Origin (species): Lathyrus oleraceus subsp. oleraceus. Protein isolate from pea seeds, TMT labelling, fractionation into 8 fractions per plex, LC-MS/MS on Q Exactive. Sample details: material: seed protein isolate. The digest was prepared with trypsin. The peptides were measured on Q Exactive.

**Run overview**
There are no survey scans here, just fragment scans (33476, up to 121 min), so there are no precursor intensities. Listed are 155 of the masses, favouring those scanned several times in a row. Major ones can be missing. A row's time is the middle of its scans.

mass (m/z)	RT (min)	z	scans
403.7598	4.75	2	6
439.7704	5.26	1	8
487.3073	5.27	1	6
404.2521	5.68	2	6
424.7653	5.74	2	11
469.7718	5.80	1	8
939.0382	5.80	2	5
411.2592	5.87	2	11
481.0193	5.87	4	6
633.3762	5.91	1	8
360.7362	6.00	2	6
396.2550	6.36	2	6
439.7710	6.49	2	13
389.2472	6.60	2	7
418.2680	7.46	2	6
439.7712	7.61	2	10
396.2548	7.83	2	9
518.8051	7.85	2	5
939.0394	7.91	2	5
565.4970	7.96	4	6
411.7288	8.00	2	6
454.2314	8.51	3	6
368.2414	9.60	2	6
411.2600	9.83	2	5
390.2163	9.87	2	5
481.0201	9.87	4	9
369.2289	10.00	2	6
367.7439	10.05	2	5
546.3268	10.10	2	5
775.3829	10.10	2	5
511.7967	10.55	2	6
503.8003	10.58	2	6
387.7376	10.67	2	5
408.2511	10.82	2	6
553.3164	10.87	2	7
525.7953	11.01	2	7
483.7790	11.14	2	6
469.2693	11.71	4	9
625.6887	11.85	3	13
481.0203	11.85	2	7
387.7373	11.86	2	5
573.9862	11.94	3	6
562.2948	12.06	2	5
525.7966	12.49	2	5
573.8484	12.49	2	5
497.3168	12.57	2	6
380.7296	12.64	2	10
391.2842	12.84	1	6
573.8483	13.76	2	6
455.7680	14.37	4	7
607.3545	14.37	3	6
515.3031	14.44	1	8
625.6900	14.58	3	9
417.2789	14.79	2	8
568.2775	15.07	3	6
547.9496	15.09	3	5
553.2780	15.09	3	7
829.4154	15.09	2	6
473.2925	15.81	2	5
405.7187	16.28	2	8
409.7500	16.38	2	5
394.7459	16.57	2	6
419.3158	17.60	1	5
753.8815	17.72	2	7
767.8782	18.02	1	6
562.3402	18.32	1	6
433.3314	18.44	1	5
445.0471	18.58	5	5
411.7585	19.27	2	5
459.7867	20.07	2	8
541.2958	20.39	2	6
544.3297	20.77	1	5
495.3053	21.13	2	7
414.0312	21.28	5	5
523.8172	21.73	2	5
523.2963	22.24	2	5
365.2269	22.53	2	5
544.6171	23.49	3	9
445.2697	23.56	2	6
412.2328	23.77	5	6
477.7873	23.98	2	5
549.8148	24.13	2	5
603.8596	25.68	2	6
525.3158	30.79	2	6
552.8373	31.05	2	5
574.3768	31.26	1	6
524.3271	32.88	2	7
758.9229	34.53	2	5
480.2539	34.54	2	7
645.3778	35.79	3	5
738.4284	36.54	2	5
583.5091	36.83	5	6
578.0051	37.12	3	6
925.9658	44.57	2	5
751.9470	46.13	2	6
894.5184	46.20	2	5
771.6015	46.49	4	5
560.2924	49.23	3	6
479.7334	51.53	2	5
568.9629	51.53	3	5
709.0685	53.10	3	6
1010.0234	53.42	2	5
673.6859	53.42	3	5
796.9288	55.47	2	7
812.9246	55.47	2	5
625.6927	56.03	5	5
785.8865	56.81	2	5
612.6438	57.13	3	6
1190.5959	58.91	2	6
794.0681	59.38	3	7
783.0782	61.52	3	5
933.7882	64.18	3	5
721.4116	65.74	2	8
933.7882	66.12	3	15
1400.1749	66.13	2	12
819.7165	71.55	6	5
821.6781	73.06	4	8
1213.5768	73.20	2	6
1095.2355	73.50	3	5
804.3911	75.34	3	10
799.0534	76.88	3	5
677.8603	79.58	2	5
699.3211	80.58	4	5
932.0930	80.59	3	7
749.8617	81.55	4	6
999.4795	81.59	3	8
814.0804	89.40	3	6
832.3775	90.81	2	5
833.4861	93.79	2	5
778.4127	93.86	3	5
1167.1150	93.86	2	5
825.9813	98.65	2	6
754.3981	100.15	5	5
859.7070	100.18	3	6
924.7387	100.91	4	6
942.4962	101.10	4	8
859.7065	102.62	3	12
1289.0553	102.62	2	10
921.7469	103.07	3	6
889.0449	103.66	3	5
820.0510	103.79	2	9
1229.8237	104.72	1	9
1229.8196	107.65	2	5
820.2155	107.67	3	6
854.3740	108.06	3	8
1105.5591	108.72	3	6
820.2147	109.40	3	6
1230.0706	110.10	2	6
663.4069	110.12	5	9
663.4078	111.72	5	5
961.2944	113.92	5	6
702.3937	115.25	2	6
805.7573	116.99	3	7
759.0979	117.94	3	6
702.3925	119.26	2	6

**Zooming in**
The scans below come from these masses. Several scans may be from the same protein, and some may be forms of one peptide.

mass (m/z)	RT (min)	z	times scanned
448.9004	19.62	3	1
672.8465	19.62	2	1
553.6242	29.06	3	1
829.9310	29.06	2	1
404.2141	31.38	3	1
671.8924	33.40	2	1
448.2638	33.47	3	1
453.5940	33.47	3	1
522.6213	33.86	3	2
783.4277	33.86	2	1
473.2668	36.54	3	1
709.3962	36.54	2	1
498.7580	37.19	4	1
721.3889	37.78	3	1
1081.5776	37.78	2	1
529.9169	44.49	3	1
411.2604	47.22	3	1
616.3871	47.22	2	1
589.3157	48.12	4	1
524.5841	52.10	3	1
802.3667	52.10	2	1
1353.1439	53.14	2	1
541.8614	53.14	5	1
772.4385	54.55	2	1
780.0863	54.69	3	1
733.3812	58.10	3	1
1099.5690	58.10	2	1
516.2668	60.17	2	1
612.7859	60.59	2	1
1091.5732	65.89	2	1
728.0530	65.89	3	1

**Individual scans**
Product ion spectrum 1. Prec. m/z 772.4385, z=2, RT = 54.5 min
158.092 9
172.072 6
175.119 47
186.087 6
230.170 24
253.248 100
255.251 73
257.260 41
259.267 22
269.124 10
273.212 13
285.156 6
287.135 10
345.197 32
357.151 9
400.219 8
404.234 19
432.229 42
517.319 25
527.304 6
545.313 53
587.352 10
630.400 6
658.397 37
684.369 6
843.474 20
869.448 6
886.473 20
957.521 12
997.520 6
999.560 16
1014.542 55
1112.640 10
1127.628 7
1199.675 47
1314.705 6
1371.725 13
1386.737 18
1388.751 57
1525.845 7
ID: [+229.1629]-DSLINANGLIER - 0.50 / [+229.1629]-DSLINANGIIER - 0.50
The sequence fits with Ile and with Leu.
Peak annotations (first sequence): 175.119 is y1 +R, 587.352 is y5, 886.473 is y8 +NAN, 999.560 is y9 +I, 1112.640 is y10 +L, 1199.675 is y11 +S, 345.197 is b1 +[+229.1629]-D, 432.229 is b2 +S, 545.313 is b3 +L, 658.397 is b4 +I, 843.474 is b6 +NA, 957.521 is b7 +N, 1014.542 is b8 +G, 1127.628 is b9 +L, 158.092 is y1-NH3, 287.135 is y2-NH3, 400.219 is y3-NH3, 684.369 is y6-NH3, 869.448 is y8-NH3, 527.304 is b3-H2O, 997.520 is b8-NH3, 404.234 is a2, 517.319 is a3, 630.400 is a4, 172.072 is internal-NG, 186.087 is internal-NA, 285.156 is internal-NGL, 357.151 is internal-NANG, 230.170 is intact tag

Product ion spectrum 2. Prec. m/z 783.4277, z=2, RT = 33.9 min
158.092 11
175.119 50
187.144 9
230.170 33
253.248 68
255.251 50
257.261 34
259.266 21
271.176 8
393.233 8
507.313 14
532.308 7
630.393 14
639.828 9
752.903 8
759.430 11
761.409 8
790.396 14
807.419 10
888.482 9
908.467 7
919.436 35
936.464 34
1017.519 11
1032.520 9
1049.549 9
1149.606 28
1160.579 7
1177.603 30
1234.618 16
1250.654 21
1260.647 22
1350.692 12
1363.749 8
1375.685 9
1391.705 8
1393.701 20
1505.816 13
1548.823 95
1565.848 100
ID: [+229.1629]-YREEELQTLR - 0.99
Peak annotations: 175.119 is y1 +R, 630.393 is y5, 759.430 is y6 +E, 888.482 is y7 +E, 1017.519 is y8 +E, 393.233 is b1 +[+229.1629]-Y, 807.419 is b4 +REE, 936.464 is b5 +E, 1049.549 is b6 +L, 1177.603 is b7 +Q, 639.828 is b8²⁺ +T, 158.092 is y1-NH3, 271.176 is y2-NH3, 532.308 is b2-NH3, 790.396 is b4-NH3, 919.436 is b5-NH3, 1032.520 is b6-NH3, 1160.579 is b7-NH3, 1260.647 is b8-H2O, 908.467 is a5, 1149.606 is a7, 1565.848 is precursor, 230.170 is intact tag

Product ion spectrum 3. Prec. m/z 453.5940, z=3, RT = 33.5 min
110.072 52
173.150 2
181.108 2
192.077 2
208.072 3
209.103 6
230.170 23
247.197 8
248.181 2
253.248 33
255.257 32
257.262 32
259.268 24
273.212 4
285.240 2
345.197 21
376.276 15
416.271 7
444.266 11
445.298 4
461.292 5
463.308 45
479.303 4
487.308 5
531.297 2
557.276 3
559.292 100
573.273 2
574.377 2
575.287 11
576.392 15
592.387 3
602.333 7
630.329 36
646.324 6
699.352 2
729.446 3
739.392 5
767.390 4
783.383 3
ID: [+229.1629]-DVDAH[+15.9949]LSK[+229.1629] - 0.75
Peak annotations: 376.276 is y1 +K[+229.1629], 463.308 is y2 +S, 576.392 is y3 +L, 729.446 is y4 +H[+15.9949], 345.197 is b1 +[+229.1629]-D, 444.266 is b2 +V, 559.292 is b3 +D, 630.329 is b4 +A, 783.383 is b5 +H[+15.9949], 445.298 is y2-H2O, 416.271 is a2, 531.297 is a3, 602.333 is a4, 110.072 is immonium H, 230.170 is intact tag

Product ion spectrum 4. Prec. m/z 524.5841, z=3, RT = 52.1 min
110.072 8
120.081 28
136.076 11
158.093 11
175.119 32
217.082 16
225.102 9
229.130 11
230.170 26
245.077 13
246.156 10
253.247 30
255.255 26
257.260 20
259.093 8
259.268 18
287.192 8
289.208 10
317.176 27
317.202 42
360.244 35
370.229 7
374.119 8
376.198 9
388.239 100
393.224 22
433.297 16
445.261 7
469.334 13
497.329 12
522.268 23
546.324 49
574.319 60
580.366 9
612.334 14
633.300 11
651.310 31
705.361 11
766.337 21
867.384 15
ID: [+229.1629]-SAWMTDEEFAR - 0.99
Peak annotations: 175.119 is y1 +R, 246.156 is y2 +A, 393.224 is y3 +F, 522.268 is y4 +E, 651.310 is y5 +E, 766.337 is y6 +D, 867.384 is y7 +T, 317.202 is b1 +[+229.1629]-S, 388.239 is b2 +A, 574.319 is b3 +W, 705.361 is b4 +M, 158.093 is y1-NH3, 229.130 is y2-NH3, 376.198 is y3-NH3, 633.300 is y5-H2O, 370.229 is b2-H2O, 289.208 is a1, 360.244 is a2, 546.324 is a3, 217.082 is internal-TD, 245.077 is internal-DE, 259.093 is internal-EE, 374.119 is internal-DEE, 120.081 is immonium F, 230.170 is intact tag

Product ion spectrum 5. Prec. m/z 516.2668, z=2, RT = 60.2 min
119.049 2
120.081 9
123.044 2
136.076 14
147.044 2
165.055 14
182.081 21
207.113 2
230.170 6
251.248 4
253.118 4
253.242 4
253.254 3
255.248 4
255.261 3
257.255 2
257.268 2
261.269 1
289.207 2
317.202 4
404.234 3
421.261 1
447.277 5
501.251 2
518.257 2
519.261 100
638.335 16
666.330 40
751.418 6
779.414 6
ID: [+229.1629]-SSDFLAY - 0.99
Peak annotations: 182.081 is y1 +Y, 253.118 is y2 +A, 317.202 is b1 +[+229.1629]-S, 404.234 is b2 +S, 519.261 is b3 +D, 666.330 is b4 +F, 779.414 is b5 +L, 501.251 is b3-H2O, 289.207 is a1, 638.335 is a4, 751.418 is a5, 120.081 is immonium F, 136.076 is immonium Y, 230.170 is intact tag

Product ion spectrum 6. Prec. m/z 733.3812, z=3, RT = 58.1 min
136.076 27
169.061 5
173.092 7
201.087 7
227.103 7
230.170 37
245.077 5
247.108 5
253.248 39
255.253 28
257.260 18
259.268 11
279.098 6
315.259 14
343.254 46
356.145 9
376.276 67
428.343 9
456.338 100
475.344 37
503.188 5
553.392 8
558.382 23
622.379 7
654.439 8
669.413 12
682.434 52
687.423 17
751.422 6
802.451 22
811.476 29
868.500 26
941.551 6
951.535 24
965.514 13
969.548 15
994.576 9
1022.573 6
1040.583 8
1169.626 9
ID: [+229.1629]-LLPEEGTAEYDEM[+15.9949]VK[+229.1629] - 0.99
Peak annotations: 376.276 is y1 +K[+229.1629], 475.344 is y2 +V, 622.379 is y3 +M[+15.9949], 751.422 is y4 +E, 343.254 is b1 +[+229.1629]-L, 456.338 is b2 +L, 553.392 is b3 +P, 682.434 is b4 +E, 811.476 is b5 +E, 868.500 is b6 +G, 969.548 is b7 +T, 1040.583 is b8 +A, 1169.626 is b9 +E, 558.382 is y3-CH4SO, 687.423 is y4-CH4SO, 802.451 is y5-CH4SO, 965.514 is y6-CH4SO, 951.535 is b7-H2O, 1022.573 is b8-H2O, 315.259 is a1, 428.343 is a2, 654.439 is a4, 941.551 is a7, 173.092 is internal-TA, 201.087 is internal-AE, 227.103 is internal-PE, 245.077 is internal-DE, 279.098 is internal-YD, 356.145 is internal-PEE, 136.076 is immonium Y, 230.170 is intact tag

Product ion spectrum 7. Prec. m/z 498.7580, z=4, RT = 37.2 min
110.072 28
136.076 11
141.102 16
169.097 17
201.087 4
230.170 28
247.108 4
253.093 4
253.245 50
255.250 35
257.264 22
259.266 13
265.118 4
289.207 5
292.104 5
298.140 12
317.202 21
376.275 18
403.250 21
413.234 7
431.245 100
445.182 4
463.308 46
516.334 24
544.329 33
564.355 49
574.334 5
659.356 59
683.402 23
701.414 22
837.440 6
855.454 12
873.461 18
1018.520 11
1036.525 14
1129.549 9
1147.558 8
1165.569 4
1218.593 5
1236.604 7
ID: [+229.1629]-SNLDPAEYGDHTSK[+229.1629] - 0.99
Peak annotations: 376.275 is y1 +K[+229.1629], 463.308 is y2 +S, 564.355 is y3 +T, 701.414 is y4 +H, 873.461 is y6 +GD, 1036.525 is y7 +Y, 1165.569 is y8 +E, 1236.604 is y9 +A, 317.202 is b1 +[+229.1629]-S, 431.245 is b2 +N, 544.329 is b3 +L, 659.356 is b4 +D, 683.402 is y4-H2O, 855.454 is y6-H2O, 1018.520 is y7-H2O, 1147.558 is y8-H2O, 1218.593 is y9-H2O, 413.234 is b2-H2O, 289.207 is a1, 403.250 is a2, 516.334 is a3, 141.102 is internal-PA-CO, 169.097 is internal-PA, 201.087 is internal-AE, 253.093 is internal-DH, 298.140 is internal-PAE, 110.072 is immonium H, 136.076 is immonium Y, 230.170 is intact tag

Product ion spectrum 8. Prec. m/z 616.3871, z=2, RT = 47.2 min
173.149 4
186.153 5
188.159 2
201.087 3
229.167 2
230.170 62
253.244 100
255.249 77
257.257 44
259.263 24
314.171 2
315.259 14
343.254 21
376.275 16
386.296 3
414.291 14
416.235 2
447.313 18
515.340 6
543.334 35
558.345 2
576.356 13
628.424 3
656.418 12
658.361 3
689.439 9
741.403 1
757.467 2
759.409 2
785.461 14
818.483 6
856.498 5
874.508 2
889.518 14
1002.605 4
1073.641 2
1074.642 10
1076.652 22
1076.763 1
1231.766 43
ID: [+229.1629]-LAEIEAK[+229.1629] - 0.99
Peak annotations: 376.275 is y1 +K[+229.1629], 447.313 is y2 +A, 576.356 is y3 +E, 689.439 is y4 +I, 818.483 is y5 +E, 889.518 is y6 +A, 343.254 is b1 +[+229.1629]-L, 414.291 is b2 +A, 543.334 is b3 +E, 656.418 is b4 +I, 785.461 is b5 +E, 856.498 is b6 +A, 558.345 is y3-H2O, 315.259 is a1, 386.296 is a2, 515.340 is a3, 628.424 is a4, 757.467 is a5, 1231.766 is precursor, 314.171 is internal-AEI, 230.170 is intact tag

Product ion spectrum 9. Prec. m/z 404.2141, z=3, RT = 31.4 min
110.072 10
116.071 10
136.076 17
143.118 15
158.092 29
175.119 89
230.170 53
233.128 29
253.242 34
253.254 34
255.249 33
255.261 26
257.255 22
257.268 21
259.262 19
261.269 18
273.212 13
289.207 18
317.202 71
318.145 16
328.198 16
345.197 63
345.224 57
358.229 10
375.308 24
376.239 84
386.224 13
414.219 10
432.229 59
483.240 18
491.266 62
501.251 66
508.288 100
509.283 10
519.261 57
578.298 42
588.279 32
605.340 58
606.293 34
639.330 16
ID: [+229.1629]-DSSSPYGLR - 0.99
Peak annotations: 175.119 is y1 +R, 345.224 is y3 +GL, 508.288 is y4 +Y, 605.340 is y5 +P, 345.197 is b1 +[+229.1629]-D, 432.229 is b2 +S, 519.261 is b3 +S, 606.293 is b4 +S, 158.092 is y1-NH3, 328.198 is y3-NH3, 414.219 is b2-H2O, 501.251 is b3-H2O, 588.279 is b4-H2O, 317.202 is a1, 491.266 is a3, 578.298 is a4, 318.145 is internal-PYG, 136.076 is immonium Y, 230.170 is intact tag

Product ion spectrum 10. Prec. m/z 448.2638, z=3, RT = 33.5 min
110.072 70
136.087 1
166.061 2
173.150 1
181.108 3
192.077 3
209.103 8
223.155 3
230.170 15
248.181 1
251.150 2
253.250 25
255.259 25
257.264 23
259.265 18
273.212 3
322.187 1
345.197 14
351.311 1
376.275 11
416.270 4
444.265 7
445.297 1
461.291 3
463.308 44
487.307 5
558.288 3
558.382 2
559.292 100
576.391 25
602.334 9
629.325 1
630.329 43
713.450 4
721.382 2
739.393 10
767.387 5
ID: [+229.1629]-DVDAHLSK[+229.1629] - 0.99
Peak annotations: 376.275 is y1 +K[+229.1629], 463.308 is y2 +S, 576.391 is y3 +L, 713.450 is y4 +H, 345.197 is b1 +[+229.1629]-D, 444.265 is b2 +V, 559.292 is b3 +D, 630.329 is b4 +A, 767.387 is b5 +H, 445.297 is y2-H2O, 223.155 is y2-H2O²⁺, 558.382 is y3-H2O, 416.270 is a2, 602.334 is a4, 739.393 is a5, 181.108 is internal-AH-CO, 209.103 is internal-AH, 251.150 is internal-HL, 322.187 is internal-AHL, 110.072 is immonium H, 230.170 is intact tag

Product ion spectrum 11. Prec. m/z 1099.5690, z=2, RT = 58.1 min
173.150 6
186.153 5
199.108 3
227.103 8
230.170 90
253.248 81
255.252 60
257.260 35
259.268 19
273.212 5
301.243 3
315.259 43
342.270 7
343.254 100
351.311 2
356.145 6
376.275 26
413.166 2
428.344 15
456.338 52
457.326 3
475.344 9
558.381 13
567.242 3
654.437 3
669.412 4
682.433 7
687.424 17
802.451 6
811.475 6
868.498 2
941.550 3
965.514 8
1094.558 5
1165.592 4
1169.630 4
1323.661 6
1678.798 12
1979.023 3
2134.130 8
Same neutral mass as scan 6, in a different charge state and at about the same time. The peaks in common include scan 6's b1, b2, b4, b5, b6, b9, y1 and y2.
ID: [+229.1629]-LLPEEGTAEYDEM[+15.9949]VK[+229.1629] - 0.99
Peak annotations: 376.275 is y1 +K[+229.1629], 475.344 is y2 +V, 343.254 is b1 +[+229.1629]-L, 456.338 is b2 +L, 682.433 is b4 +PE, 811.475 is b5 +E, 868.498 is b6 +G, 1169.630 is b9 +TAE, 558.381 is y3-CH4SO, 687.424 is y4-CH4SO, 802.451 is y5-CH4SO, 965.514 is y6-CH4SO, 1094.558 is y7-CH4SO, 1165.592 is y8-CH4SO, 1323.661 is y10-CH4SO, 1678.798 is y13-CH4SO, 315.259 is a1, 428.344 is a2, 654.437 is a4, 356.145 is internal-PEE, 413.166 is internal-PEEG, 230.170 is intact tag

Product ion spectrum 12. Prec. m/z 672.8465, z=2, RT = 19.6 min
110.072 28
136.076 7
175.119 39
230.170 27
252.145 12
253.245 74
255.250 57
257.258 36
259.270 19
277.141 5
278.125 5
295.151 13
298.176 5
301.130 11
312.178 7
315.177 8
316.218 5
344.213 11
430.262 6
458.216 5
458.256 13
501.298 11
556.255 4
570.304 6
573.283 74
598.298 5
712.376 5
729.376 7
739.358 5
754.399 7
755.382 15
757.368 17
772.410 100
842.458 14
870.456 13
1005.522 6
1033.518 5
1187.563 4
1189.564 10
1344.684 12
ID: [+229.1629]-NNDPSLYHR - 0.99
Peak annotations: 175.119 is y1 +R, 312.178 is y2 +H, 772.410 is y6, 344.213 is b1 +[+229.1629]-N, 458.256 is b2 +N, 573.283 is b3 +D, 757.368 is b5 +PS, 870.456 is b6 +L, 1033.518 is b7 +Y, 295.151 is y2-NH3, 458.216 is y3-NH3, 754.399 is y6-H2O, 755.382 is y6-NH3, 556.255 is b3-NH3, 739.358 is b5-H2O, 316.218 is a1, 430.262 is a2, 729.376 is a5, 842.458 is a6, 1005.522 is a7, 1344.684 is precursor, 298.176 is internal-PSL, 301.130 is internal-YH, 598.298 is internal-PSLYH, 110.072 is immonium H, 136.076 is immonium Y, 230.170 is intact tag

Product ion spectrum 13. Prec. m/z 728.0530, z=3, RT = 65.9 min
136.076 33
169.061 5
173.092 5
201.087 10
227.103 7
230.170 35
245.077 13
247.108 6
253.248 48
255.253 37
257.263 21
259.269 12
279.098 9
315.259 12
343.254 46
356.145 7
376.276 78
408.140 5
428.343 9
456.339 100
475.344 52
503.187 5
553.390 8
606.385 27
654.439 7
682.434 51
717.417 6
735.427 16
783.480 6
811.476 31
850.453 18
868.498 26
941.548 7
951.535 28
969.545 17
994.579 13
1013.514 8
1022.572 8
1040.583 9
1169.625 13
Compared with scan 6, this peptide measures about 15.98 Da lighter. Shared peaks include that scan's b4, b5, b6, b7, b8, b9, y1 and y2. Shifted by that mass: that scan's y3 to 606.385, y4 to 735.427.
ID: [+229.1629]-LLPEEGTAEYDEMVK[+229.1629] - 0.99
Peak annotations: 376.276 is y1 +K[+229.1629], 475.344 is y2 +V, 606.385 is y3 +M, 735.427 is y4 +E, 850.453 is y5 +D, 1013.514 is y6 +Y, 343.254 is b1 +[+229.1629]-L, 456.339 is b2 +L, 553.390 is b3 +P, 682.434 is b4 +E, 811.476 is b5 +E, 868.498 is b6 +G, 969.545 is b7 +T, 1040.583 is b8 +A, 1169.625 is b9 +E, 717.417 is y4-H2O, 951.535 is b7-H2O, 1022.572 is b8-H2O, 315.259 is a1, 428.343 is a2, 654.439 is a4, 783.480 is a5, 941.548 is a7, 173.092 is internal-TA, 201.087 is internal-AE, 227.103 is internal-PE, 245.077 is internal-DE, 279.098 is internal-YD, 356.145 is internal-PEE, 408.140 is internal-EYD, 136.076 is immonium Y, 230.170 is intact tag

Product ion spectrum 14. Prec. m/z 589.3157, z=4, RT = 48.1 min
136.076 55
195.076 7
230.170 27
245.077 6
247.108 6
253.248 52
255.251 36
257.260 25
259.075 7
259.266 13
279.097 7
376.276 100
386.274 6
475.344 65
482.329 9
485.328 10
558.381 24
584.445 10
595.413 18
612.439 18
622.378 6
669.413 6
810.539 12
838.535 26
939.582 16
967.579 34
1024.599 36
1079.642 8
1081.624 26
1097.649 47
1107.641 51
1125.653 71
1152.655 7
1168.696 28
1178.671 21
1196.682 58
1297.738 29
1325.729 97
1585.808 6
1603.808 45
Against scan 11, this peptide measures about 156.11 Da heavier. Shared peaks include that scan's y1 and y2. Moved by the same mass: scan 11's b2 to 612.439 (b3 here), b4 to 838.535 (b5 here), b5 to 967.579 (b6 here), b6 to 1024.599 (b7 here), b9 to 1325.729 (b10 here).
ID: [+229.1629]-RLLPEEGTAEYDEM[+15.9949]VK[+229.1629] - 0.99
Peak annotations: 376.276 is y1 +K[+229.1629], 475.344 is y2 +V, 622.378 is y3 +M[+15.9949], 386.274 is b1 +[+229.1629]-R, 612.439 is b3 +LL, 838.535 is b5 +PE, 967.579 is b6 +E, 1024.599 is b7 +G, 1125.653 is b8 +T, 1196.682 is b9 +A, 1325.729 is b10 +E, 1603.808 is b12 +YD, 558.381 is y3-CH4SO, 482.329 is b2-NH3, 595.413 is b3-NH3, 1107.641 is b8-H2O, 1178.671 is b9-H2O, 1585.808 is b12-H2O, 584.445 is a3, 810.539 is a5, 939.582 is a6, 1097.649 is a8, 1168.696 is a9, 1297.738 is a10, 245.077 is internal-DE, 279.097 is internal-YD, 136.076 is immonium Y, 230.170 is intact tag

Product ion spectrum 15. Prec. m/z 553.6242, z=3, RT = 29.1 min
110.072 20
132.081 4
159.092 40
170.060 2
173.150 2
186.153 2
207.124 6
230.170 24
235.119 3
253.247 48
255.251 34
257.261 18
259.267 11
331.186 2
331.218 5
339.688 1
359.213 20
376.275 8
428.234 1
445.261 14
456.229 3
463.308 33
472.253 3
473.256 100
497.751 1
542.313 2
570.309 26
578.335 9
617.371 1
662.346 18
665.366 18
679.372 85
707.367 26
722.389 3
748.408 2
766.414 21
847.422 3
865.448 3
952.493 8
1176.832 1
ID: [+229.1629]-ENPHWTSDSK[+229.1629] - 0.99
Peak annotations: 376.275 is y1 +K[+229.1629], 463.308 is y2 +S, 578.335 is y3 +D, 665.366 is y4 +S, 766.414 is y5 +T, 952.493 is y6 +W, 359.213 is b1 +[+229.1629]-E, 473.256 is b2 +N, 570.309 is b3 +P, 707.367 is b4 +H, 497.751 is b6²⁺ +WT, 748.408 is y5-H2O, 456.229 is b2-NH3, 331.218 is a1, 445.261 is a2, 542.313 is a3, 679.372 is a4, 207.124 is internal-PH-CO, 235.119 is internal-PH, 110.072 is immonium H, 159.092 is immonium W, 230.170 is intact tag

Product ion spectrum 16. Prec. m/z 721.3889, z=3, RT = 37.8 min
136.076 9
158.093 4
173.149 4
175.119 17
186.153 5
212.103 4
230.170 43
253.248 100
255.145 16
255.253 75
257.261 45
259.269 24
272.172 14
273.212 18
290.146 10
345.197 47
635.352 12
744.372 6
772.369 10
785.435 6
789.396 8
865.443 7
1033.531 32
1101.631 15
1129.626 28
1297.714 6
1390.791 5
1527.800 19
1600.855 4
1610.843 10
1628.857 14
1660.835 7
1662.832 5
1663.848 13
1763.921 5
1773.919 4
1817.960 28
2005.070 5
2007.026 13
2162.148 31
ID: [+229.1629]-DPNSEK[+229.1629]PATETYVPR - 0.99
Peak annotations: 175.119 is y1 +R, 272.172 is y2 +P, 635.352 is y5 +TYV, 865.443 is y7 +TE, 1033.531 is y9 +PA, 1390.791 is y10 +K[+229.1629], 1817.960 is y14, 345.197 is b1 +[+229.1629]-D, 772.369 is b5, 1129.626 is b6 +K[+229.1629], 1297.714 is b8 +PA, 1527.800 is b10 +TE, 1628.857 is b11 +T, 158.093 is y1-NH3, 255.145 is y2-NH3, 1610.843 is b11-H2O, 1773.919 is b12-H2O, 744.372 is a5, 1101.631 is a6, 1600.855 is a11, 2162.148 is precursor, 785.435 is internal-PNSEK[+229.1629], 136.076 is immonium Y, 230.170 is intact tag

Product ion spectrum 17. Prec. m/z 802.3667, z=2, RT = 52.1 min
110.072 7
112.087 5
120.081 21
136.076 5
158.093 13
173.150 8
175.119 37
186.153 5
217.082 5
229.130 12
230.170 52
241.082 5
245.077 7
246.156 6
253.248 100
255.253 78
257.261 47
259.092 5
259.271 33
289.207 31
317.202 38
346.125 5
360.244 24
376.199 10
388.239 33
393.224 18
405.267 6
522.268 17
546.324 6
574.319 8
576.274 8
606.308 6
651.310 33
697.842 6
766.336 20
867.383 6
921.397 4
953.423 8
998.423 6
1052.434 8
Against scan 4, the neutral mass is about 31.99 Da heavier. The peaks in common include that scan's b2, y1, y2, y3, y4, y5, y6 and y7. Moved by the same mass: that scan's b3 to 606.308.
ID: [+229.1629]-SAW[+31.9898]MTDEEFAR - 0.80 / [+229.1629]-SAWM[+31.9898]TDEEFAR - 0.10
Too few site-determining ions to place the modification firmly.
Peak annotations (first sequence): 175.119 is y1 +R, 246.156 is y2 +A, 393.224 is y3 +F, 522.268 is y4 +E, 651.310 is y5 +E, 766.336 is y6 +D, 867.383 is y7 +T, 998.423 is y8 +M, 317.202 is b1 +[+229.1629]-S, 388.239 is b2 +A, 606.308 is b3 +W[+31.9898], 953.423 is b6 +MTD, 158.093 is y1-NH3, 229.130 is y2-NH3, 376.199 is y3-NH3, 289.207 is a1, 360.244 is a2, 217.082 is internal-TD, 241.082 is internal-EE-H2O, 245.077 is internal-DE, 259.092 is internal-EE, 346.125 is internal-TDE, 112.087 is immonium R-NH3, 120.081 is immonium F, 230.170 is intact tag

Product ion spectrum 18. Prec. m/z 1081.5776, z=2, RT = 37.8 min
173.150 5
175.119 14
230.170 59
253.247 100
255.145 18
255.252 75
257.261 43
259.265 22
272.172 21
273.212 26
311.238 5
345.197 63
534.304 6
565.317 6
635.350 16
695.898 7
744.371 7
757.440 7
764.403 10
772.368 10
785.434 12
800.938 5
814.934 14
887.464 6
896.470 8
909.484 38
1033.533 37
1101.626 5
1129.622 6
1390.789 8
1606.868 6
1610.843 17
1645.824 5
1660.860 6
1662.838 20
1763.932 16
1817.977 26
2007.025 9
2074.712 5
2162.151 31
The same neutral mass as scan 16, in a different charge state and at about the same time. Recurring here: that scan's b5, b6, y1, y2, y5, y9, y10 and y14.
ID: [+229.1629]-DPNSEK[+229.1629]PATETYVPR - 0.99
Peak annotations: 175.119 is y1 +R, 272.172 is y2 +P, 534.304 is y4 +YV, 635.350 is y5 +T, 1033.533 is y9, 1390.789 is y10 +K[+229.1629], 695.898 is y10²⁺, 1606.868 is y12 +SE, 1817.977 is y14 +PN, 909.484 is y14²⁺, 345.197 is b1 +[+229.1629]-D, 772.368 is b5, 1129.622 is b6 +K[+229.1629], 814.934 is b11²⁺, 896.470 is b12²⁺ +Y, 255.145 is y2-NH3, 1610.843 is b11-H2O, 887.464 is b12-H2O²⁺, 744.371 is a5, 1101.626 is a6, 2162.151 is precursor, 785.434 is internal-PNSEK[+229.1629], 230.170 is intact tag

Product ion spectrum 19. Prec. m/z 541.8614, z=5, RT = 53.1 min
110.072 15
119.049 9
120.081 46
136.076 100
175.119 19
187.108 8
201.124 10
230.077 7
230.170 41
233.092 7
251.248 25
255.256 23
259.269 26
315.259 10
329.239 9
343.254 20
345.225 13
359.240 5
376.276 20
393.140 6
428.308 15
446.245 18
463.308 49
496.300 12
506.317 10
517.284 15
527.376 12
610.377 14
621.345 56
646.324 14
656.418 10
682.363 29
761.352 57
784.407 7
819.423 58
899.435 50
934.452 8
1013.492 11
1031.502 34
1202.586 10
ID: [+229.1629]-IYDYDVYNDLGNPDHGEHLAR - 0.99
Peak annotations: 175.119 is y1 +R, 359.240 is y3 +LA, 496.300 is y4 +H, 682.363 is y6 +GE, 819.423 is y7 +H, 934.452 is y8 +D, 1031.502 is y9 +P, 343.254 is b1 +[+229.1629]-I, 506.317 is b2 +Y, 621.345 is b3 +D, 784.407 is b4 +Y, 899.435 is b5 +D, 1013.492 is y9-H2O, 315.259 is a1, 230.077 is internal-ND, 393.140 is internal-YND, 110.072 is immonium H, 136.076 is immonium Y, 230.170 is intact tag

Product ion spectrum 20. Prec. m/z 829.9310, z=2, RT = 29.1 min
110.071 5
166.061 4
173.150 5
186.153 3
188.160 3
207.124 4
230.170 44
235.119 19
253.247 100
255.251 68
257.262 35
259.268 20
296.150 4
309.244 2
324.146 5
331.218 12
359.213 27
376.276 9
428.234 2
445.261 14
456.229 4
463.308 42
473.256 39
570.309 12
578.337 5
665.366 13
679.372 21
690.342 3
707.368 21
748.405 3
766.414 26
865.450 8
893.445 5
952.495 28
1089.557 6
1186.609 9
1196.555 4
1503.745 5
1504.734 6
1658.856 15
Same neutral mass as scan 15, in a different charge state and at about the same time. The peaks in common include scan 15's b3, b4, y1, y2, y3, y4, y5 and y6.
ID: [+229.1629]-ENPHWTSDSK[+229.1629] - 0.99
Peak annotations: 376.276 is y1 +K[+229.1629], 463.308 is y2 +S, 578.337 is y3 +D, 665.366 is y4 +S, 766.414 is y5 +T, 952.495 is y6 +W, 1089.557 is y7 +H, 1186.609 is y8 +P, 359.213 is b1 +[+229.1629]-E, 473.256 is b2 +N, 570.309 is b3 +P, 707.368 is b4 +H, 893.445 is b5 +W, 1196.555 is b8 +TSD, 748.405 is y5-H2O, 456.229 is b2-NH3, 690.342 is b4-NH3, 331.218 is a1, 445.261 is a2, 679.372 is a4, 865.450 is a5, 1658.856 is precursor, 207.124 is internal-PH-CO, 235.119 is internal-PH, 296.150 is internal-HW-CO, 324.146 is internal-HW, 110.071 is immonium H, 230.170 is intact tag

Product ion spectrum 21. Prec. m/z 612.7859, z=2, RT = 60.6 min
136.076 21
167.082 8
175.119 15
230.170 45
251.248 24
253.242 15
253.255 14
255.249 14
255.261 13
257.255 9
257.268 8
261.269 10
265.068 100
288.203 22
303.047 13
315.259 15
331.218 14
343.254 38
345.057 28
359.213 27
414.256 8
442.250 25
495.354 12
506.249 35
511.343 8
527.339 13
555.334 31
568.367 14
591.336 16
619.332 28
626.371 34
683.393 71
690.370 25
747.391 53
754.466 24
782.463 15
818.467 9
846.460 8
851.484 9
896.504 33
ID: [+229.1629]-EM[+15.9949]LAGVNPC[+45.9877] - 0.85
Peak annotations: 265.068 is y2 +PC[+45.9877], 359.213 is b1 +[+229.1629]-E, 506.249 is b2 +M[+15.9949], 619.332 is b3 +L, 690.370 is b4 +A, 747.391 is b5 +G, 846.460 is b6 +V, 442.250 is b2-CH4SO, 555.334 is b3-CH4SO, 626.371 is b4-CH4SO, 683.393 is b5-CH4SO, 782.463 is b6-CH4SO, 896.504 is b7-CH4SO, 331.218 is a1, 591.336 is a3, 818.467 is a6, 230.170 is intact tag

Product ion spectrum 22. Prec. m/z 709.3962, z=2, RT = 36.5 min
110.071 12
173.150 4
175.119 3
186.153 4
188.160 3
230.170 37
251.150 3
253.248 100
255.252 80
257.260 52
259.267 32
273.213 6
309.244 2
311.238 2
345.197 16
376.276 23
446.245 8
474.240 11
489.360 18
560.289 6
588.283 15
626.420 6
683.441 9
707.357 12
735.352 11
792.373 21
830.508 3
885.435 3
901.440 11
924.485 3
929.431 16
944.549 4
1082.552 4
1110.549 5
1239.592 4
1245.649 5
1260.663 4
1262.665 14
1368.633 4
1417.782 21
ID: [+229.1629]-DENFGHLK[+229.1629] - 0.99
Peak annotations: 376.276 is y1 +K[+229.1629], 489.360 is y2 +L, 626.420 is y3 +H, 683.441 is y4 +G, 830.508 is y5 +F, 944.549 is y6 +N, 345.197 is b1 +[+229.1629]-D, 474.240 is b2 +E, 588.283 is b3 +N, 735.352 is b4 +F, 792.373 is b5 +G, 929.431 is b6 +H, 446.245 is a2, 560.289 is a3, 707.357 is a4, 901.440 is a6, 1417.782 is precursor, 110.071 is immonium H, 230.170 is intact tag

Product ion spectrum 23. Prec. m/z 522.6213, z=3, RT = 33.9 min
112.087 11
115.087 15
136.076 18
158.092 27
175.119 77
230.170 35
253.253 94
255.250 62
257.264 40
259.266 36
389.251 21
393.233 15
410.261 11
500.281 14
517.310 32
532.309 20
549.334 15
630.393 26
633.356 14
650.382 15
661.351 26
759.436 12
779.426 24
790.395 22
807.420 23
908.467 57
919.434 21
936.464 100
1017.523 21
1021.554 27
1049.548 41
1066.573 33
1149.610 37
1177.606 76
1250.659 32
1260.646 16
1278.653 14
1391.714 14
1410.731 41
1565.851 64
The same neutral mass as scan 2, in a different charge state and at about the same time. Shared peaks include scan 2's b4, b5, b6, b7, y1, y5, y6 and y8.
ID: [+229.1629]-YREEELQTLR - 0.99
Peak annotations: 175.119 is y1 +R, 389.251 is y3 +TL, 517.310 is y4 +Q, 630.393 is y5 +L, 759.436 is y6 +E, 1017.523 is y8 +EE, 393.233 is b1 +[+229.1629]-Y, 549.334 is b2 +R, 807.420 is b4 +EE, 936.464 is b5 +E, 1049.548 is b6 +L, 1177.606 is b7 +Q, 1278.653 is b8 +T, 158.092 is y1-NH3, 500.281 is y4-NH3, 532.309 is b2-NH3, 661.351 is b3-NH3, 790.395 is b4-NH3, 919.434 is b5-NH3, 1260.646 is b8-H2O, 650.382 is a3, 779.426 is a4, 908.467 is a5, 1021.554 is a6, 1149.610 is a7, 1250.659 is a8, 1565.851 is precursor, 112.087 is immonium R-NH3, 136.076 is immonium Y, 230.170 is intact tag

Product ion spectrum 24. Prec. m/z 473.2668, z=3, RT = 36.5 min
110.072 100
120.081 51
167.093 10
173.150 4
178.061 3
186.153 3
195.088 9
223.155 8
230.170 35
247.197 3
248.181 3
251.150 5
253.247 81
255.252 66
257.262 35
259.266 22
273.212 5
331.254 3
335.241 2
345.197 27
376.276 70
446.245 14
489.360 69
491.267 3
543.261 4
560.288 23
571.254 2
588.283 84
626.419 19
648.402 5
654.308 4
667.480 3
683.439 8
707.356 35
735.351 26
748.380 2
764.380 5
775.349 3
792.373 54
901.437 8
The same neutral mass as scan 22, in a different charge state and at about the same time. Shared peaks include that scan's b1, b3, b4, b5, y1, y2, y3 and y4.
ID: [+229.1629]-DENFGHLK[+229.1629] - 0.99
Peak annotations: 376.276 is y1 +K[+229.1629], 489.360 is y2 +L, 626.419 is y3 +H, 683.439 is y4 +G, 345.197 is b1 +[+229.1629]-D, 588.283 is b3 +EN, 735.351 is b4 +F, 792.373 is b5 +G, 571.254 is b3-NH3, 775.349 is b5-NH3, 446.245 is a2, 560.288 is a3, 707.356 is a4, 764.380 is a5, 167.093 is internal-GH-CO, 195.088 is internal-GH, 223.155 is internal-HL-CO, 251.150 is internal-HL, 110.072 is immonium H, 120.081 is immonium F, 230.170 is intact tag

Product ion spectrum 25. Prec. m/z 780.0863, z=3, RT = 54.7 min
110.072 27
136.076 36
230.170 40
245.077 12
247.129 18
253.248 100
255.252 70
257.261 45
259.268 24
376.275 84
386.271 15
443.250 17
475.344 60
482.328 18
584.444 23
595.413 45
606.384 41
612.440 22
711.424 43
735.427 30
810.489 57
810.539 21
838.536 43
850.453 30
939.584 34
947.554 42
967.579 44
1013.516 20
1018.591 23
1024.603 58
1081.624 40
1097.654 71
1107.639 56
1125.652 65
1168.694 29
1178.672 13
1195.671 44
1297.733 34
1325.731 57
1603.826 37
Compared with scan 14, this peptide measures about 16.00 Da lighter. Recurring here: scan 14's b5, b6, b7, b8, b10, b12, y1 and y2. Shifted by that mass: that scan's y3 to 606.384.
ID: [+229.1629]-RLLPEEGTAEYDEMVK[+229.1629] - 0.99
Peak annotations: 376.275 is y1 +K[+229.1629], 475.344 is y2 +V, 606.384 is y3 +M, 735.427 is y4 +E, 850.453 is y5 +D, 1013.516 is y6 +Y, 386.271 is b1 +[+229.1629]-R, 612.440 is b3 +LL, 838.536 is b5 +PE, 967.579 is b6 +E, 1024.603 is b7 +G, 1125.652 is b8 +T, 1325.731 is b10 +AE, 1603.826 is b12 +YD, 482.328 is b2-NH3, 595.413 is b3-NH3, 1107.639 is b8-H2O, 1178.672 is b9-H2O, 584.444 is a3, 810.539 is a5, 939.584 is a6, 1097.654 is a8, 1297.733 is a10, 245.077 is internal-DE, 136.076 is immonium Y, 230.170 is intact tag

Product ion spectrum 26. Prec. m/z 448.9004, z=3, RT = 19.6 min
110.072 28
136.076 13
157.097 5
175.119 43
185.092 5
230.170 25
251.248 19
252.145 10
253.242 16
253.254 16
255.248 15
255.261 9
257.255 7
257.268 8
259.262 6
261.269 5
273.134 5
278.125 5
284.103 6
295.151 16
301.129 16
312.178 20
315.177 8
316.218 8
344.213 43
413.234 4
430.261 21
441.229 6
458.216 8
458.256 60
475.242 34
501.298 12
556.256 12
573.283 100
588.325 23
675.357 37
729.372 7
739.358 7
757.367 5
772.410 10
Same neutral mass as scan 12, at another charge and at about the same time. The peaks in common include that scan's b1, b2, b3, b5, y1, y2 and y6.
ID: [+229.1629]-NNDPSLYHR - 0.99
Peak annotations: 175.119 is y1 +R, 312.178 is y2 +H, 475.242 is y3 +Y, 588.325 is y4 +L, 675.357 is y5 +S, 772.410 is y6 +P, 344.213 is b1 +[+229.1629]-N, 458.256 is b2 +N, 573.283 is b3 +D, 757.367 is b5 +PS, 295.151 is y2-NH3, 458.216 is y3-NH3, 441.229 is b2-NH3, 556.256 is b3-NH3, 739.358 is b5-H2O, 316.218 is a1, 430.261 is a2, 729.372 is a5, 157.097 is internal-PS-CO, 185.092 is internal-PS, 273.134 is internal-YH-CO, 301.129 is internal-YH, 110.072 is immonium H, 136.076 is immonium Y, 230.170 is intact tag

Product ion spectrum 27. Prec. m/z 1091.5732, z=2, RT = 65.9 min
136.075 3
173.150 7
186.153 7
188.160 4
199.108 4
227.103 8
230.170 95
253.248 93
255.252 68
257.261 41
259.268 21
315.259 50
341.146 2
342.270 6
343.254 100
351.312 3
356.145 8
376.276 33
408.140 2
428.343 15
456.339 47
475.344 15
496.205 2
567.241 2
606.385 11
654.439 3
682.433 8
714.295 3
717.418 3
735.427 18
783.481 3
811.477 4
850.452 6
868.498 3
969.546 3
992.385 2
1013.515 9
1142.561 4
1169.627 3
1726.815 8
The same neutral mass as scan 13, at another charge and at about the same time. Recurring here: that scan's b7, b9, y1, y2, y3, y4, y5 and y6.
ID: [+229.1629]-LLPEEGTAEYDEMVK[+229.1629] - 0.99
Peak annotations: 376.276 is y1 +K[+229.1629], 475.344 is y2 +V, 606.385 is y3 +M, 735.427 is y4 +E, 850.452 is y5 +D, 1013.515 is y6 +Y, 1142.561 is y7 +E, 1726.815 is y13, 343.254 is b1 +[+229.1629]-L, 456.339 is b2 +L, 682.433 is b4 +PE, 811.477 is b5 +E, 868.498 is b6 +G, 969.546 is b7 +T, 1169.627 is b9 +AE, 717.418 is y4-H2O, 315.259 is a1, 428.343 is a2, 654.439 is a4, 783.481 is a5, 199.108 is internal-PE-CO, 227.103 is internal-PE, 356.145 is internal-PEE, 408.140 is internal-EYD, 136.075 is immonium Y, 230.170 is intact tag

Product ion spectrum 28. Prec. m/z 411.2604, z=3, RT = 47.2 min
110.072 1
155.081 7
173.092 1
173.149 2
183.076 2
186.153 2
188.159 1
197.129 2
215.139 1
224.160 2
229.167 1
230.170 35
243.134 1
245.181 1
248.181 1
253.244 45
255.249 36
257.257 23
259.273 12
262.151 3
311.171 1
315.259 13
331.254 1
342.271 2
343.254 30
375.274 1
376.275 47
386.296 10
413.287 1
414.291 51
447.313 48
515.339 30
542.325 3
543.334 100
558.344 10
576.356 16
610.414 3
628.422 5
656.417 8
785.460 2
Same neutral mass as scan 8, at another charge and at about the same time. Recurring here: scan 8's b1, b2, b3, b4, b5, y1, y2 and y3.
ID: [+229.1629]-LAEIEAK[+229.1629] - 0.99
Peak annotations: 376.275 is y1 +K[+229.1629], 447.313 is y2 +A, 224.160 is y2²⁺, 576.356 is y3 +E, 343.254 is b1 +[+229.1629]-L, 414.291 is b2 +A, 543.334 is b3 +E, 656.417 is b4 +I, 785.460 is b5 +E, 558.344 is y3-H2O, 315.259 is a1, 386.296 is a2, 515.339 is a3, 628.422 is a4, 215.139 is internal-EI-CO, 243.134 is internal-EI, 230.170 is intact tag

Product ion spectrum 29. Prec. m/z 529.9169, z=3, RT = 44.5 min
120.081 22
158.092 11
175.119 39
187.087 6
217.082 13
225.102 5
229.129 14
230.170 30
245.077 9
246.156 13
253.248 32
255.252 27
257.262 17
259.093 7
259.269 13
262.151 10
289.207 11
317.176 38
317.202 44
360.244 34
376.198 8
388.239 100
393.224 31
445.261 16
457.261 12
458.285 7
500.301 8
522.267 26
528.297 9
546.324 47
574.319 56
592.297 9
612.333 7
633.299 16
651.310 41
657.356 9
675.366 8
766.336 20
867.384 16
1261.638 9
Against scan 4, this peptide measures about 16.00 Da heavier. Shared peaks include scan 4's b3, y1, y2, y3, y4, y5, y6 and y7.
ID: [+229.1629]-SAWM[+15.9949]TDEEFAR - 0.99
Peak annotations: 175.119 is y1 +R, 246.156 is y2 +A, 393.224 is y3 +F, 522.267 is y4 +E, 651.310 is y5 +E, 766.336 is y6 +D, 867.384 is y7 +T, 317.202 is b1 +[+229.1629]-S, 388.239 is b2 +A, 574.319 is b3 +W, 158.092 is y1-NH3, 229.129 is y2-NH3, 376.198 is y3-NH3, 633.299 is y5-H2O, 657.356 is b4-CH4SO, 289.207 is a1, 360.244 is a2, 546.324 is a3, 217.082 is internal-TD, 245.077 is internal-DE, 259.093 is internal-EE, 120.081 is immonium F, 230.170 is intact tag

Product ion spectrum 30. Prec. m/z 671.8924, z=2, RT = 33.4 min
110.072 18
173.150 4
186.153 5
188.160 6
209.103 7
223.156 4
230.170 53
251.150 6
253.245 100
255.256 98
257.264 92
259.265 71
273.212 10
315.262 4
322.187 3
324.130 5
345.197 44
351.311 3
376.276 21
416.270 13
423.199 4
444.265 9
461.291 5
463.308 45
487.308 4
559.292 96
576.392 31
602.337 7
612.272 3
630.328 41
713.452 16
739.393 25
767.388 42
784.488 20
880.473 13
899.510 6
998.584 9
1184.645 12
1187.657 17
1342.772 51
Same neutral mass as scan 10, at another charge and at about the same time. Recurring here: scan 10's b2, b3, b4, b5, y1, y2, y3 and y4.
ID: [+229.1629]-DVDAHLSK[+229.1629] - 0.99
Peak annotations: 376.276 is y1 +K[+229.1629], 463.308 is y2 +S, 576.392 is y3 +L, 713.452 is y4 +H, 784.488 is y5 +A, 899.510 is y6 +D, 998.584 is y7 +V, 345.197 is b1 +[+229.1629]-D, 444.265 is b2 +V, 559.292 is b3 +D, 630.328 is b4 +A, 767.388 is b5 +H, 880.473 is b6 +L, 416.270 is a2, 602.337 is a4, 739.393 is a5, 1342.772 is precursor, 209.103 is internal-AH, 223.156 is internal-HL-CO, 251.150 is internal-HL, 322.187 is internal-AHL, 324.130 is internal-DAH, 423.199 is internal-VDAH, 110.072 is immonium H, 230.170 is intact tag

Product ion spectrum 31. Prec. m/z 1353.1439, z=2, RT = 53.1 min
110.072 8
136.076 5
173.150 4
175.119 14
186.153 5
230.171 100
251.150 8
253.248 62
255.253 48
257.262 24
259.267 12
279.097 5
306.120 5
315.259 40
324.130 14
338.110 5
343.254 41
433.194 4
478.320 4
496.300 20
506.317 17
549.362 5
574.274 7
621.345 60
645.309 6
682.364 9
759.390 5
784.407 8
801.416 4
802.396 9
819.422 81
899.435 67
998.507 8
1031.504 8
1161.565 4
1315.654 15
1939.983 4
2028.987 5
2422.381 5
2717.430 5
The same neutral mass as scan 19, at another charge and at about the same time. The peaks in common include scan 19's b3, b4, b5, y1, y4, y6, y7 and y9.
ID: [+229.1629]-IYDYDVYNDLGNPDHGEHLAR - 0.99
Peak annotations: 175.119 is y1 +R, 496.300 is y4 +HLA, 682.364 is y6 +GE, 819.422 is y7 +H, 1031.504 is y9 +PD, 1315.654 is y12 +LGN, 343.254 is b1 +[+229.1629]-I, 506.317 is b2 +Y, 621.345 is b3 +D, 784.407 is b4 +Y, 899.435 is b5 +D, 998.507 is b6 +V, 1161.565 is b7 +Y, 801.416 is y7-H2O, 802.396 is y7-NH3, 315.259 is a1, 478.320 is a2, 251.150 is internal-HL, 279.097 is internal-YD, 306.120 is internal-HGE-H2O, 324.130 is internal-HGE, 110.072 is immonium H, 136.076 is immonium Y, 230.171 is intact tag

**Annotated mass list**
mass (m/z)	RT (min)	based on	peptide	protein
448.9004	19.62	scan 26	[+229.1629]-NNDPSLYHR	LOX1.2
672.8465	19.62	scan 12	[+229.1629]-NNDPSLYHR	LOX1.2
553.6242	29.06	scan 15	[+229.1629]-ENPHWTSDSK[+229.1629]	LOX1.2
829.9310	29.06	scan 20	[+229.1629]-ENPHWTSDSK[+229.1629]	LOX1.2
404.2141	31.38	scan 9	[+229.1629]-DSSSPYGLR	LOX1.2
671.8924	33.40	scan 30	[+229.1629]-DVDAHLSK[+229.1629]	Bet v I/Major latex protein domain-containing protein (A0A9D5AQL9)
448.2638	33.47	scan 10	[+229.1629]-DVDAHLSK[+229.1629]	Bet v I/Major latex protein domain-containing protein (A0A9D5AQL9)
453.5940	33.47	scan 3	[+229.1629]-DVDAH[+15.9949]LSK[+229.1629] (uncertain)	Bet v I/Major latex protein domain-containing protein (A0A9D5AQL9), if the peptide is right
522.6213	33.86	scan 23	[+229.1629]-YREEELQTLR	LOX1.2
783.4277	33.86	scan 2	[+229.1629]-YREEELQTLR	LOX1.2
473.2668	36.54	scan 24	[+229.1629]-DENFGHLK[+229.1629]	LOX1.2
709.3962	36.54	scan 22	[+229.1629]-DENFGHLK[+229.1629]	LOX1.2
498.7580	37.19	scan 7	[+229.1629]-SNLDPAEYGDHTSK[+229.1629]	LOX1.2
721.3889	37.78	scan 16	[+229.1629]-DPNSEK[+229.1629]PATETYVPR	LOX1.2
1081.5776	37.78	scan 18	[+229.1629]-DPNSEK[+229.1629]PATETYVPR	LOX1.2
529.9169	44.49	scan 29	[+229.1629]-SAWM[+15.9949]TDEEFAR	LOX1.2
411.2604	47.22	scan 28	[+229.1629]-LAEIEAK[+229.1629]	LOX1.2
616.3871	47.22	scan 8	[+229.1629]-LAEIEAK[+229.1629]	LOX1.2
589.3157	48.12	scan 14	[+229.1629]-RLLPEEGTAEYDEM[+15.9949]VK[+229.1629]	LOX1.2
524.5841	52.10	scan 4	[+229.1629]-SAWMTDEEFAR	LOX1.2
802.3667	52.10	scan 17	[+229.1629]-SAW[+31.9898]MTDEEFAR (site uncertain)	LOX1.2
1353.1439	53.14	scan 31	[+229.1629]-IYDYDVYNDLGNPDHGEHLAR	LOX1.2
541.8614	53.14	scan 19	[+229.1629]-IYDYDVYNDLGNPDHGEHLAR	LOX1.2
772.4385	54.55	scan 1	[+229.1629]-DSLINANGLIER (I or L uncertain)	LOX1.2
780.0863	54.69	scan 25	[+229.1629]-RLLPEEGTAEYDEMVK[+229.1629]	LOX1.2
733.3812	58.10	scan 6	[+229.1629]-LLPEEGTAEYDEM[+15.9949]VK[+229.1629]	LOX1.2
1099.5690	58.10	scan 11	[+229.1629]-LLPEEGTAEYDEM[+15.9949]VK[+229.1629]	LOX1.2
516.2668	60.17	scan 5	[+229.1629]-SSDFLAY	LOX1.2
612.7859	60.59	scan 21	[+229.1629]-EM[+15.9949]LAGVNPC[+45.9877]	LOX1.2
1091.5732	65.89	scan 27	[+229.1629]-LLPEEGTAEYDEMVK[+229.1629]	LOX1.2
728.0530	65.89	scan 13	[+229.1629]-LLPEEGTAEYDEMVK[+229.1629]	LOX1.2

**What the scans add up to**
- Scans 1, 2, 4, 5, 6, 7, 8, 9, 11, 12, 13, 14, 15, 16, 17, 18, 19, 20, 21, 22, 23, 24, 25, 26, 27, 28, 29 and 31: 15 peptides of Seed linoleate 9S-lipoxygenase-2 (LOX1.2, P14856). These scans cover residues 187-196, 209-229, 254-283, 364-383, 395-408, 570-581, 620-628, 739-754, 794-803, 815-821 and 826-834 of its 864 residues.